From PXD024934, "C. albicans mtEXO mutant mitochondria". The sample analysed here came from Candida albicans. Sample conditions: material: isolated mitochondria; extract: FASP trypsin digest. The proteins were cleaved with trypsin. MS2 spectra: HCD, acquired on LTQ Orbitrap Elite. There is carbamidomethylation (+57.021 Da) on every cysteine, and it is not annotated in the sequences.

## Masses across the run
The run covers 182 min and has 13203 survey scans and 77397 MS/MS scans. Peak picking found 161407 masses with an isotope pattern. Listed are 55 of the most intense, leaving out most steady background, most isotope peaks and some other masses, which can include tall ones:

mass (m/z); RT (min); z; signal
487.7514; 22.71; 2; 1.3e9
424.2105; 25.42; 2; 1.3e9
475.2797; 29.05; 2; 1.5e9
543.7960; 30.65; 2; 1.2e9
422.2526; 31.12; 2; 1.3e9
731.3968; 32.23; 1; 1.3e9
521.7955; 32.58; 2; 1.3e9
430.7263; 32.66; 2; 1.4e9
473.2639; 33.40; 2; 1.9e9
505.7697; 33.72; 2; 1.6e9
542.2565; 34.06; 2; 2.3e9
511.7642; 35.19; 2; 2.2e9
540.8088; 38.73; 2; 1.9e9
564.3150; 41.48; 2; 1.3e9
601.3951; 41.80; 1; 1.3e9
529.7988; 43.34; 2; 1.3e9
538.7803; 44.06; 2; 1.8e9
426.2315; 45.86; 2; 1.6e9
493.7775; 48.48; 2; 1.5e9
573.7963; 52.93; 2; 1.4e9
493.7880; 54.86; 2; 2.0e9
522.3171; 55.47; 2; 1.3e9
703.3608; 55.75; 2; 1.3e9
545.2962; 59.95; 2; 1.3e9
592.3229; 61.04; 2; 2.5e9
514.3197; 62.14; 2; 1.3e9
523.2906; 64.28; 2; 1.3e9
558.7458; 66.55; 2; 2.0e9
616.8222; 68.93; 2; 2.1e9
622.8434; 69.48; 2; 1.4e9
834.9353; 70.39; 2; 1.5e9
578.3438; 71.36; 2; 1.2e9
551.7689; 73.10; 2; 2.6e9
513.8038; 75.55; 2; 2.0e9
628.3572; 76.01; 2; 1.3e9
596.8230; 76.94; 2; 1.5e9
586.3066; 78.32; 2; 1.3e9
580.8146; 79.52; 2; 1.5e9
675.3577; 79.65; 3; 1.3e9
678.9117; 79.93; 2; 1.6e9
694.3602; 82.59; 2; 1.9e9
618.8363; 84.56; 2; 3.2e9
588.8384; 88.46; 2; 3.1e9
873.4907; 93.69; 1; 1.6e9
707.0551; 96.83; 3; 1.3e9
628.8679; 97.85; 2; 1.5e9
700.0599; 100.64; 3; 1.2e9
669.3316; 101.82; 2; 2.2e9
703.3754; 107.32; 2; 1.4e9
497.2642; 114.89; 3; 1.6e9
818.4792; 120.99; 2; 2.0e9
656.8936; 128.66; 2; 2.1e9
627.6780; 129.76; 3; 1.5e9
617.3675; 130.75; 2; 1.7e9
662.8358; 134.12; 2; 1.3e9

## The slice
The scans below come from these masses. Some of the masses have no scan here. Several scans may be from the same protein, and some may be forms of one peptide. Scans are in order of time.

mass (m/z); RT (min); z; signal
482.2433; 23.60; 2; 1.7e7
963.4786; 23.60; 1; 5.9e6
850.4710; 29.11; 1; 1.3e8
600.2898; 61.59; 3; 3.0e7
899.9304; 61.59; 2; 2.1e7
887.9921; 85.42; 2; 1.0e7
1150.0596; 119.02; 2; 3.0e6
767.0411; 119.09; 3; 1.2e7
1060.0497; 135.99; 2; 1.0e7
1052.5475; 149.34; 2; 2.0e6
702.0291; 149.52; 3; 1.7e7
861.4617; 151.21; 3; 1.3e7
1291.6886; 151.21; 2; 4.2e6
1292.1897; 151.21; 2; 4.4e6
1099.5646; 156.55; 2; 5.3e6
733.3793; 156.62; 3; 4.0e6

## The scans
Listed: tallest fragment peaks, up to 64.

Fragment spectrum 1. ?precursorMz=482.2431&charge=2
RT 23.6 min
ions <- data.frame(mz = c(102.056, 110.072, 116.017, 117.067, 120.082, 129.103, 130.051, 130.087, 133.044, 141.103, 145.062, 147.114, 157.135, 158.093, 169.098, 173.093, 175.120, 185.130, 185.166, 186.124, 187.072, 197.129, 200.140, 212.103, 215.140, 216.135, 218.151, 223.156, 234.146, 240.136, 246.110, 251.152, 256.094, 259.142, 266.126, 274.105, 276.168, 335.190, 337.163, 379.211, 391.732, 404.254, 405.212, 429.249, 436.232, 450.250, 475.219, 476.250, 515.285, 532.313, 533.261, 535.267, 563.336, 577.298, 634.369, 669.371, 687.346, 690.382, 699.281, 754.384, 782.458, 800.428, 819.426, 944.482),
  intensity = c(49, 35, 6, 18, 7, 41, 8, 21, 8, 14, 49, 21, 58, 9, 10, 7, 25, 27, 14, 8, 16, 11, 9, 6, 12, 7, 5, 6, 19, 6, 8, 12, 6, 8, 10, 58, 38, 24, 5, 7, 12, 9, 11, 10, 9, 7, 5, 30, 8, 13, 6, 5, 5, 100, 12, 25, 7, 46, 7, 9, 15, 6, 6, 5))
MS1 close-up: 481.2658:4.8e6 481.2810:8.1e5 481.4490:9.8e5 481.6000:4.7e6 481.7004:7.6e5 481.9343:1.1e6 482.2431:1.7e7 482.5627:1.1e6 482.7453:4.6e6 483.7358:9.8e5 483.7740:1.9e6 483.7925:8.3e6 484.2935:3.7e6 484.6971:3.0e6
Fragment ions: 175.120 = y1, 276.168 = y2, 405.212 = y3, 476.250 = y4, 577.298 = y5, 690.382 = y6, 819.426 = y7, 145.062 = b2, 274.105 = b3, 158.093 = y1-NH3, 259.142 = y2-NH3, 256.094 = b3-H2O, 117.067 = a2, 246.110 = a3, 102.056 = Imm-E
Peptide call: SGEITAETR
Confidence in the match: confident, 99%
Also possible: none in contention

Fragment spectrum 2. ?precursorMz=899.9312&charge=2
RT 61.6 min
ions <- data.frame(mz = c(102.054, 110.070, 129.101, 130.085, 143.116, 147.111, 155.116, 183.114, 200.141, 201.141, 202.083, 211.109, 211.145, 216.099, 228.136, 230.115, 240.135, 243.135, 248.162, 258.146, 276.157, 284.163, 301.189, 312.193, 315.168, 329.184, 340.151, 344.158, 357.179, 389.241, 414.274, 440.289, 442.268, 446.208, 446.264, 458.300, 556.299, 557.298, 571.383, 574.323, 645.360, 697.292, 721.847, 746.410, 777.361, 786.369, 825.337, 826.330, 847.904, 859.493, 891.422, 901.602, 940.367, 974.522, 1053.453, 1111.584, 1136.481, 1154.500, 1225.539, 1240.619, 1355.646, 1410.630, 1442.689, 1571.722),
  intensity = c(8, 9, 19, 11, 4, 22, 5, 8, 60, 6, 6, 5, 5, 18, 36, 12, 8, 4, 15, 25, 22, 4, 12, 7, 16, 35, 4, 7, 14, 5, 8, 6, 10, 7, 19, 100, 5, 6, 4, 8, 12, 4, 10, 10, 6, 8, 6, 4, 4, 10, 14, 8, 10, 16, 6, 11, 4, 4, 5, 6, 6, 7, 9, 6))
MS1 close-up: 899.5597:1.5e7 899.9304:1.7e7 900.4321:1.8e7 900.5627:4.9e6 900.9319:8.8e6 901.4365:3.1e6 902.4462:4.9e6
Fragment ions: 147.111 = y1, 276.157 = y2, 389.241 = y3, 446.264 = y4, 574.323 = y5, 645.360 = y6, 746.410 = y7, 859.493 = y8, 974.522 = y9, 1111.584 = y10, 556.299 = y10 2+, 1240.619 = y11, 1355.646 = y12, 1442.689 = y13, 721.847 = y13 2+, 1571.722 = y14, 786.369 = y14 2+, 228.136 = b2, 357.179 = b3, 825.337 = b7, 940.367 = b8, 1053.453 = b9, 1154.500 = b10, 1225.539 = b11, 1410.630 = b13, 130.085 = y1-NH3, 258.146 = y2-H2O, 557.298 = y5-NH3, 777.361 = y14-H2O 2+, 211.109 = b2-NH3, 340.151 = b3-NH3, 1136.481 = b10-H2O, 697.292 = b13-NH3 2+, 200.141 = a2, 329.184 = a3, 891.422 = precursor-NH3 2+, 243.135 = internal LE, 110.070 = Imm-H
Peptide call: NLESDEHDLTAQGIEK
Confidence in the match: confident, 99%
Also possible: none in contention

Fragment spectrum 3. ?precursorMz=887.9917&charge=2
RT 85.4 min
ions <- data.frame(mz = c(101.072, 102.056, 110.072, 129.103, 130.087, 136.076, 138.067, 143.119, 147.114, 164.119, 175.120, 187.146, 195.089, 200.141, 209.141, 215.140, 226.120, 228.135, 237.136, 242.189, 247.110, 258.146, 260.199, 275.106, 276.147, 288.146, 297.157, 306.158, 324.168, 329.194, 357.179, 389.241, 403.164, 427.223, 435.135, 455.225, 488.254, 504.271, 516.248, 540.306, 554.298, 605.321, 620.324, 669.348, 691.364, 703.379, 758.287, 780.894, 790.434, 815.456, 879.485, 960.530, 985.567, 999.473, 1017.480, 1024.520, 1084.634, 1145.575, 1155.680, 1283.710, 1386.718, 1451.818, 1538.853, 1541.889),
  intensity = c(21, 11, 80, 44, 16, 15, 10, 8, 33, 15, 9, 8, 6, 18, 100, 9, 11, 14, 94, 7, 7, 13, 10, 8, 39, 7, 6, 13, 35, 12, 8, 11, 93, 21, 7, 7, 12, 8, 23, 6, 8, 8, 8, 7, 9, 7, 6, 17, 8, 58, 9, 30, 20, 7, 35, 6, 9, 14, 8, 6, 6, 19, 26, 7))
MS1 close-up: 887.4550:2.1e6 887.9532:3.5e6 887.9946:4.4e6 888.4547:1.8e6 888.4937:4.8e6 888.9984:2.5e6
Fragment ions: 147.114 = y1, 389.241 = y3, 504.271 = y4, 605.321 = y5, 815.456 = y7, 985.567 = y9, 1084.634 = y10, 1155.680 = y11, 1283.710 = y13, 1451.818 = y15, 1538.853 = y16, 237.136 = b2, 324.168 = b3, 620.324 = b7, 691.364 = b8, 790.434 = b9, 960.530 = b11, 129.103 = y1-H2O, 130.087 = y1-NH3, 258.146 = y2-H2O, 306.158 = b3-H2O, 209.141 = a2, 879.485 = precursor-NH3 2+, 187.146 = internal LT-CO, 215.140 = internal LT, 226.120 = internal PAG, 228.135 = internal AVG, 297.157 = internal PAGA, 427.223 = internal PLTD, 540.306 = internal PLTDI, 669.348 = internal PLTDIE, 102.056 = Imm-E, 110.072 = Imm-H
Peptide call: HVSPAGAAVGLPLTDIEK
Confidence in the match: confident, 99%
Also possible: none in contention

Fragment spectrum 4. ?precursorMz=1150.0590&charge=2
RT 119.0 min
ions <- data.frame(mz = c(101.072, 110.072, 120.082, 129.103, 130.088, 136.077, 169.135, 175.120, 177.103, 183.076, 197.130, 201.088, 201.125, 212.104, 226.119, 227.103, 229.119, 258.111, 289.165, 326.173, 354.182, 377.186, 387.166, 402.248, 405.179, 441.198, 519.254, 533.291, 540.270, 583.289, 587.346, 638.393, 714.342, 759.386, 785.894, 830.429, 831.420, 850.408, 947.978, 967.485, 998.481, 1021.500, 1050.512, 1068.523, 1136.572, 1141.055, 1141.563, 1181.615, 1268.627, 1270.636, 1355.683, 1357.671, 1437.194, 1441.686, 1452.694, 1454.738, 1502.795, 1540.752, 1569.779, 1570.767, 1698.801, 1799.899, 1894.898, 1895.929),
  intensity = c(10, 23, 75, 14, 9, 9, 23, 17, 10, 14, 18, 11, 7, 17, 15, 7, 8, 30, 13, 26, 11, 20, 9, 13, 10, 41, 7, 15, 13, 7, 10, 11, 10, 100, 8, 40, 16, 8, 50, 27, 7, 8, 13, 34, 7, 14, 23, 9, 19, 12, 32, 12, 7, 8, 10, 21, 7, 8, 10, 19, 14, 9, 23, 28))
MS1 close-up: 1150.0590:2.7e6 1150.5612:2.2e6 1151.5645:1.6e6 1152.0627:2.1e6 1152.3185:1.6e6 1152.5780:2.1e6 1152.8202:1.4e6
Fragment ions: 175.120 = y1, 289.165 = y3, 402.248 = y4, 533.291 = y5, 759.386 = y7, 830.429 = y8, 967.485 = y9, 1068.523 = y10, 1181.615 = y11, 1268.627 = y12, 1355.683 = y13, 1454.738 = y14, 1569.779 = y15, 1698.801 = y16, 947.978 = y18 2+, 1021.500 = y19 2+, 201.088 = b2, 258.111 = b3, 405.179 = b4, 1540.752 = b15, 1050.512 = y10-H2O, 183.076 = b2-H2O, 387.166 = b4-H2O, 583.289 = b6-H2O, 377.186 = a4, 1141.055 = precursor-H2O 2+, 1141.563 = precursor-NH3 2+, 169.135 = internal PV-CO, 197.130 = internal PV, 201.125 = internal SI, 227.103 = internal PE, 229.119 = internal VE, 326.173 = internal PVE, 441.198 = internal PVED, 540.270 = internal PVEDV, 110.072 = Imm-H, 120.082 = Imm-F
Peptide call: EAGFPVEDVSSITHAPEMLGGR
Confidence in the match: confident, 99%
Also possible: none in contention

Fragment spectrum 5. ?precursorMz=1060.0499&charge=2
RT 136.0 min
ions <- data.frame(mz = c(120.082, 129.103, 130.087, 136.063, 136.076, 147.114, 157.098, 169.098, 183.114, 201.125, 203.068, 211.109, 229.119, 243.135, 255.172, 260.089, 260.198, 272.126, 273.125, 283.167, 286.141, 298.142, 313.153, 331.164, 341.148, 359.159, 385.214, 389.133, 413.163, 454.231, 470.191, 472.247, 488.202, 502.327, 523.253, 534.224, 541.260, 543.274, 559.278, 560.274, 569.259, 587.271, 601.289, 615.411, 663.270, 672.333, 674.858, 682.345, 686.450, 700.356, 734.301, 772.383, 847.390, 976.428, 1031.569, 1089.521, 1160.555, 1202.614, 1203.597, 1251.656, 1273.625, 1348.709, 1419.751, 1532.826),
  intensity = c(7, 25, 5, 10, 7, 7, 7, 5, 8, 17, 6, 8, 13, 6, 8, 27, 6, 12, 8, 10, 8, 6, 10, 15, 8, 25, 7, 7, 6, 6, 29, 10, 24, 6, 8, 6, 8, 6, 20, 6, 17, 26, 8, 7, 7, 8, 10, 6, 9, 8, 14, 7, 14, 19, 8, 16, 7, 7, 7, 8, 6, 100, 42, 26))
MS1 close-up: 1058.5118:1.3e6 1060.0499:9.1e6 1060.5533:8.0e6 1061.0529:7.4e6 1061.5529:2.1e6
Fragment ions: 147.114 = y1, 260.198 = y2, 502.327 = y4, 615.411 = y5, 686.450 = y6, 1031.569 = y9, 1251.656 = y11, 1348.709 = y12, 674.858 = y12 2+, 1419.751 = y13, 1532.826 = y14, 229.119 = b2, 488.202 = b5, 587.271 = b6, 700.356 = b7, 129.103 = y1-H2O, 130.087 = y1-NH3, 211.109 = b2-H2O, 298.142 = b3-H2O, 470.191 = b5-H2O, 569.259 = b6-H2O, 682.345 = b7-H2O, 201.125 = a2, 559.278 = a6, 157.098 = internal GV, 169.098 = internal AP, 203.068 = internal SD, 243.135 = internal LE, 260.089 = internal SDG, 272.126 = internal DGV, 359.159 = internal VSDG, 534.224 = internal PGYSE, 663.270 = internal PGYSEE, 136.076 = Imm-Y
Peptide call: EVSDGVIAPGYSEEALELLK
Confidence in the match: confident, 99%
Also possible: none in contention

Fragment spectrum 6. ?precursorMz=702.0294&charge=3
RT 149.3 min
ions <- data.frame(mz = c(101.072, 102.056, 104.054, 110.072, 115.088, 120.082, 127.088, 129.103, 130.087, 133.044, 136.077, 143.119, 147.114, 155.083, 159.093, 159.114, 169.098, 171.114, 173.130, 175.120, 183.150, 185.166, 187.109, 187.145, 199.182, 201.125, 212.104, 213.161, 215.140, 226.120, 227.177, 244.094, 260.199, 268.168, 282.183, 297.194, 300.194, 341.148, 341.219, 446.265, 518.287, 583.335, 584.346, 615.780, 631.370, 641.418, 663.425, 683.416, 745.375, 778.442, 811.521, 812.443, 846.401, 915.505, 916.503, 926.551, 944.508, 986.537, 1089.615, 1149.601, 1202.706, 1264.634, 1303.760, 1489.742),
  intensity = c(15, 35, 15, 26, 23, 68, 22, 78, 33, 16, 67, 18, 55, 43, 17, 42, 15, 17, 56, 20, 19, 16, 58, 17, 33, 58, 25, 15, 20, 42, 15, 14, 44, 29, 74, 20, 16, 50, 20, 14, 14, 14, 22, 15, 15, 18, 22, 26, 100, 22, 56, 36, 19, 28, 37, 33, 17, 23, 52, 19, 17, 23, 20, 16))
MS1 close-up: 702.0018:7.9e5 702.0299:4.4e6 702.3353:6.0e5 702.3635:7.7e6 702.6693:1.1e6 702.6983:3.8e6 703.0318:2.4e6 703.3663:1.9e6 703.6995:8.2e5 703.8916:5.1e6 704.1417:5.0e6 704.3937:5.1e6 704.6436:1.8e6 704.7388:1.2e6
Fragment ions: 147.114 = y1, 260.199 = y2, 518.287 = y4, 631.370 = y5, 778.442 = y6, 915.505 = y7, 986.537 = y8, 1149.601 = y9, 1264.634 = y10, 1489.742 = y12, 745.375 = y12 2+, 846.401 = y14 2+, 187.109 = b2, 300.194 = b3, 129.103 = y1-H2O, 130.087 = y1-NH3, 169.098 = b2-H2O, 282.183 = b3-H2O, 159.114 = a2, 341.148 = internal DPQ, 101.072 = Imm-Q, 102.056 = Imm-E, 110.072 = Imm-H, 120.082 = Imm-F, 136.077 = Imm-Y
Peptide call: VSILSDPQDYAHFLEELK
Confidence in the match: confident, 99%
Also possible: none in contention

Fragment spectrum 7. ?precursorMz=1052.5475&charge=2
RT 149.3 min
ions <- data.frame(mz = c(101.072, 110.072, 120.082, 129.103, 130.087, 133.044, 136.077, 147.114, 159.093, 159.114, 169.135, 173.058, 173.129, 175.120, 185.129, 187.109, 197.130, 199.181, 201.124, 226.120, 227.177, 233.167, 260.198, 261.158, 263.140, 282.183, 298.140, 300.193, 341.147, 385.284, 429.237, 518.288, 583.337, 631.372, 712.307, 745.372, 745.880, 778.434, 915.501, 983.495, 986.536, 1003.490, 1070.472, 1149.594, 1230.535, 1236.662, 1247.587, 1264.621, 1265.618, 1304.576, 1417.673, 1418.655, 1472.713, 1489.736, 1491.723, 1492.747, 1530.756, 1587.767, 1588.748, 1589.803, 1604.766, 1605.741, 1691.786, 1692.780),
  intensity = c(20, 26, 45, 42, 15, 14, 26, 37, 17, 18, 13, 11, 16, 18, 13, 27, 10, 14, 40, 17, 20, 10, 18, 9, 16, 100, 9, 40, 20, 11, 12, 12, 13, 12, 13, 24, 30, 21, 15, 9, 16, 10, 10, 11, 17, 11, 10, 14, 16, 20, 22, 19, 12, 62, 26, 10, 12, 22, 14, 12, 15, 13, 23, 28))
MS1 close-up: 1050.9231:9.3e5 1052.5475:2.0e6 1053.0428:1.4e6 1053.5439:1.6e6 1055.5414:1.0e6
Same neutral mass as scan 6, at another charge and at about the same time. Shared peaks include that scan's y5, y6, y7, y8, y9, y10, y12 and y12 2+.
Fragment ions: 147.114 = y1, 260.198 = y2, 518.288 = y4, 631.372 = y5, 778.434 = y6, 915.501 = y7, 986.536 = y8, 1149.594 = y9, 1264.621 = y10, 1489.736 = y12, 745.372 = y12 2+, 1604.766 = y13, 1691.786 = y14, 187.109 = b2, 300.193 = b3, 129.103 = y1-H2O, 130.087 = y1-NH3, 1247.587 = y10-NH3, 1472.713 = y12-NH3, 282.183 = b3-H2O, 159.114 = a2, 173.129 = internal SI-CO, 199.181 = internal IL-CO, 201.124 = internal SI, 226.120 = internal PQ, 227.177 = internal IL, 341.147 = internal DPQ, 429.237 = internal ILSD, 712.307 = internal PQDYAH, 101.072 = Imm-Q, 110.072 = Imm-H, 120.082 = Imm-F, 136.077 = Imm-Y, 745.880 = y12 2+ 13C, 1265.618 = y10 13C, 1692.780 = y14 13C
Peptide call: VSILSDPQDYAHFLEELK
Confidence in the match: fairly confident, 90%
Also possible: none in contention

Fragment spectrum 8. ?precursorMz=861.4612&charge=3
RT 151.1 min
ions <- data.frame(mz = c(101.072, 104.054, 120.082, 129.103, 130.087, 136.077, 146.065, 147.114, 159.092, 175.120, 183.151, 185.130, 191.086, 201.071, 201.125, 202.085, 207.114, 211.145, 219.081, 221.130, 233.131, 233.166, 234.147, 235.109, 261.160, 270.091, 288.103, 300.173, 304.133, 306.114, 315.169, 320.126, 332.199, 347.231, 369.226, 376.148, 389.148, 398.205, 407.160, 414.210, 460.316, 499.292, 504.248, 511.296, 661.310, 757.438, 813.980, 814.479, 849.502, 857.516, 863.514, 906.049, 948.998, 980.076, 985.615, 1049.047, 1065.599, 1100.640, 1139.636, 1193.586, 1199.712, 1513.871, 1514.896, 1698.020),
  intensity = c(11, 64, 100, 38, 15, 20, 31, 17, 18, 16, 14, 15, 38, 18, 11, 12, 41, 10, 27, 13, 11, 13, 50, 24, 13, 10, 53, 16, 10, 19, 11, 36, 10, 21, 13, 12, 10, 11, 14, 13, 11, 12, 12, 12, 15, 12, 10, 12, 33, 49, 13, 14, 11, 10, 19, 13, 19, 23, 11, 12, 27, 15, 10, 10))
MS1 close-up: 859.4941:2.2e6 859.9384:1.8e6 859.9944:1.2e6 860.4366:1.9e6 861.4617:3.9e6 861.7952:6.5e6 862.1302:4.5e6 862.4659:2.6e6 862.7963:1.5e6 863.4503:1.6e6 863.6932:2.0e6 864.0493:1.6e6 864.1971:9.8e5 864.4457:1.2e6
Fragment ions: 147.114 = y1, 234.147 = y2, 347.231 = y3, 460.316 = y4, 857.516 = y8, 985.615 = y9, 1100.640 = y10, 1199.712 = y11, 1513.871 = y14, 757.438 = y14 2+, 813.980 = y15 2+, 849.502 = y16 2+, 906.049 = y17 2+, 1065.599 = y20 2+, 219.081 = b2, 306.114 = b3, 129.103 = y1-H2O, 130.087 = y1-NH3, 201.071 = b2-H2O, 288.103 = b3-H2O, 191.086 = a2, 185.130 = internal IA, 201.125 = internal LS, 202.085 = internal SN, 207.114 = internal SF-CO, 233.166 = internal FI-CO, 235.109 = internal SF, 261.160 = internal FI, 315.169 = internal LSN, 320.126 = internal FGD, 332.199 = internal FIA, 398.205 = internal PTAQ, 407.160 = internal SFGD, 101.072 = Imm-Q, 104.054 = Imm-M, 120.082 = Imm-F, 814.479 = y15 2+ 13C
Peptide call: MSSFGDFIALSNIVDKPTAQIISK
Confidence in the match: confident, 99%
Also possible: none in contention

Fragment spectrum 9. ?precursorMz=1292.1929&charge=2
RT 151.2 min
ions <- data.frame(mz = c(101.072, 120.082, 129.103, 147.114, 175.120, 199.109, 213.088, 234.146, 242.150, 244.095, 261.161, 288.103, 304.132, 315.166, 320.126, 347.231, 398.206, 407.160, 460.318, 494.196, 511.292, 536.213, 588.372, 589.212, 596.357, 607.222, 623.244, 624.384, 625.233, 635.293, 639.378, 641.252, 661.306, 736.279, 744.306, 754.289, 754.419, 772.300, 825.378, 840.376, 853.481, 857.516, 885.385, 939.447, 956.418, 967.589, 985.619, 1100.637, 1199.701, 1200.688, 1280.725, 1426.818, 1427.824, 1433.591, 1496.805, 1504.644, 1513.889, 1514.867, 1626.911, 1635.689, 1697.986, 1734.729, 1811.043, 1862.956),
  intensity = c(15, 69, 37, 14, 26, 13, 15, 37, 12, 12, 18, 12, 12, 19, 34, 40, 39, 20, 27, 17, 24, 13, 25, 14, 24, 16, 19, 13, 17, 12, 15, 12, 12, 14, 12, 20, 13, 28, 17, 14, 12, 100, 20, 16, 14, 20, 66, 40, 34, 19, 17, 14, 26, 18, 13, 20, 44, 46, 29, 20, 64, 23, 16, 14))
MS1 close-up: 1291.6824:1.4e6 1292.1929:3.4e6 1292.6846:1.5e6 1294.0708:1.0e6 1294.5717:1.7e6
Fragment ions: 147.114 = y1, 234.146 = y2, 347.231 = y3, 460.318 = y4, 588.372 = y5, 857.516 = y8, 985.619 = y9, 1100.637 = y10, 1199.701 = y11, 1426.818 = y13, 1513.889 = y14, 1697.986 = y16, 1811.043 = y17, 625.233 = b6, 772.300 = b7, 885.385 = b8, 956.418 = b9, 129.103 = y1-H2O, 967.589 = y9-H2O, 288.103 = b3-H2O, 607.222 = b6-H2O, 754.289 = b7-H2O, 744.306 = a7, 199.109 = internal PT, 242.150 = internal QI, 261.161 = internal FI, 315.166 = internal LSN, 320.126 = internal FGD, 398.206 = internal PTAQ, 407.160 = internal SFGD, 511.292 = internal PTAQI, 101.072 = Imm-Q, 120.082 = Imm-F, 1427.824 = y13 13C
Peptide call: MSSFGDFIALSNIVDKPTAQIISK via the M+1 peak
Confidence in the match: confident, 99%
Also possible: none in contention

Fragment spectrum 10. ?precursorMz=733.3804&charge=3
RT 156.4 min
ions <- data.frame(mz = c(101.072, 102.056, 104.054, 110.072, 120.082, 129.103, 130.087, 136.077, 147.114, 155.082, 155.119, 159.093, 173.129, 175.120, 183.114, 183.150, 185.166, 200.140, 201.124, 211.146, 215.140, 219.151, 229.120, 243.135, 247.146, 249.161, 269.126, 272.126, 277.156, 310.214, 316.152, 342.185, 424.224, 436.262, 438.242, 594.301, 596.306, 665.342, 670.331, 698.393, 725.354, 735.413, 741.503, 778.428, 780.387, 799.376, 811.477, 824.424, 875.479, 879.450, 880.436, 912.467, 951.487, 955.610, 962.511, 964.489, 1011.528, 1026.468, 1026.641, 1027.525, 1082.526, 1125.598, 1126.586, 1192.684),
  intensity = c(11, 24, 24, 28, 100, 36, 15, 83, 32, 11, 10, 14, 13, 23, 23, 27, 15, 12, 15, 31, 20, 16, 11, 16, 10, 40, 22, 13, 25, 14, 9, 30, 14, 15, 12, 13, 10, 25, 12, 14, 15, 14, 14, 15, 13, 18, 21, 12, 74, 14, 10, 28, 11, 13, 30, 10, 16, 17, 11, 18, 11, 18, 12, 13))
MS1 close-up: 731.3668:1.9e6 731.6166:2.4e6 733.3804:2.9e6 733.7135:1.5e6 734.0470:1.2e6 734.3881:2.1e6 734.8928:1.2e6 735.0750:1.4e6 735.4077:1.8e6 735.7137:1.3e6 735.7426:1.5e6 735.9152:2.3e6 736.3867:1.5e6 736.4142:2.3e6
Fragment ions: 175.120 = y1, 594.301 = y5, 665.342 = y6, 778.428 = y7, 875.479 = y8, 438.242 = y8 2+, 962.511 = y9, 277.156 = b2, 424.224 = b3, 879.450 = y16-NH3 2+, 249.161 = a2, 102.056 = Imm-E, 120.082 = Imm-F, 136.077 = Imm-Y
Peptide call: IYFVEDIENLSPLANAYAR
Confidence in the match: confident, 99%
Also possible: none in contention

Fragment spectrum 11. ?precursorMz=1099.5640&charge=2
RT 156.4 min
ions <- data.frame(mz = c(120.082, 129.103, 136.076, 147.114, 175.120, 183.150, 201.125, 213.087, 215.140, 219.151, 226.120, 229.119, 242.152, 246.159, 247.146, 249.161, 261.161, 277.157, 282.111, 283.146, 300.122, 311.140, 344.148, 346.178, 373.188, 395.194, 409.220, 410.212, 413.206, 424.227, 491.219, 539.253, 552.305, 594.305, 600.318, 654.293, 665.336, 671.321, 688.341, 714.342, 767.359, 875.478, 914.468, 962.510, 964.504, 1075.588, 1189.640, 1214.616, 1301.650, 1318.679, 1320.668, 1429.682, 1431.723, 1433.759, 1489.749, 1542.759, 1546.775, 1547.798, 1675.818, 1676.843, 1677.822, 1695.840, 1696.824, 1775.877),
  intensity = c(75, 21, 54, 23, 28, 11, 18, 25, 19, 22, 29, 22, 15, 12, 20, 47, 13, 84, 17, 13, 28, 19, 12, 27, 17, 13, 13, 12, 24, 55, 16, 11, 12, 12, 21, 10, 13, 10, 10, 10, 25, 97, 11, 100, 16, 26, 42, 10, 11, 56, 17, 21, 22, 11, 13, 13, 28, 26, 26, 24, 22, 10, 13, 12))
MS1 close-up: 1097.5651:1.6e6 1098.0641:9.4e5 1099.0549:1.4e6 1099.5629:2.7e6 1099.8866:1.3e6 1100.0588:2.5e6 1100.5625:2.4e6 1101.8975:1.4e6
Same neutral mass as scan 10, at another charge and at about the same time. Shared peaks include scan 10's b2, b3, y1, y5, y6, y8 and y9.
Fragment ions: 175.120 = y1, 246.159 = y2, 409.220 = y3, 594.305 = y5, 665.336 = y6, 875.478 = y8, 962.510 = y9, 1075.588 = y10, 1189.640 = y11, 1318.679 = y12, 1546.775 = y14, 1675.818 = y15, 277.157 = b2, 424.227 = b3, 767.359 = b6, 1301.650 = y12-NH3, 249.161 = a2, 201.125 = internal LS, 219.151 = internal FV-CO, 229.119 = internal VE, 247.146 = internal FV, 283.146 = internal YF-CO, 311.140 = internal YF, 344.148 = internal VED, 410.212 = internal YFV, 491.219 = internal FVED, 539.253 = internal YFVE, 120.082 = Imm-F, 136.076 = Imm-Y
Peptide call: IYFVEDIENLSPLANAYAR
Confidence in the match: confident, 99%
Also possible: none in contention

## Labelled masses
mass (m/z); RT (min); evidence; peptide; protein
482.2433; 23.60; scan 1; SGEITAETR; ADE17
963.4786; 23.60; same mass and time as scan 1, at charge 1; SGEITAETR; ADE17
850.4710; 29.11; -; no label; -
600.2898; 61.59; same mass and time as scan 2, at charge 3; NLESDEHDLTAQGIEK; ADE17
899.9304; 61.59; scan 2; NLESDEHDLTAQGIEK; ADE17
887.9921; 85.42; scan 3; HVSPAGAAVGLPLTDIEK; ADE17
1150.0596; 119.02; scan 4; EAGFPVEDVSSITHAPEMLGGR; ADE17
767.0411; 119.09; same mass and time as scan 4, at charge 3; EAGFPVEDVSSITHAPEMLGGR; ADE17
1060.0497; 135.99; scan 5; EVSDGVIAPGYSEEALELLK; ADE17
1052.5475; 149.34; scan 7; VSILSDPQDYAHFLEELK; ADE17
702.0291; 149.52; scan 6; VSILSDPQDYAHFLEELK; ADE17
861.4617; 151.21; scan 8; MSSFGDFIALSNIVDKPTAQIISK; ADE17
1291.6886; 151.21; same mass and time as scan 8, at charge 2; MSSFGDFIALSNIVDKPTAQIISK; ADE17
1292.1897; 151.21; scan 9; MSSFGDFIALSNIVDKPTAQIISK via the M+1 peak; ADE17
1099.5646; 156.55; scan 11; IYFVEDIENLSPLANAYAR; ADE17
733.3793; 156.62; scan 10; IYFVEDIENLSPLANAYAR; ADE17

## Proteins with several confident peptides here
- Scans 1, 2, 3, 4, 5, 6, 7, 8, 9, 10 and 11: 8 peptides of Bifunctional phosphoribosylaminoimidazolecarboxamide formyltransferase/IMP cyclohydrolase (ADE17, Q5A6R2). These scans cover residues 46-67, 83-98, 145-171, 267-284, 286-304 and 311-354 of its 592 residues.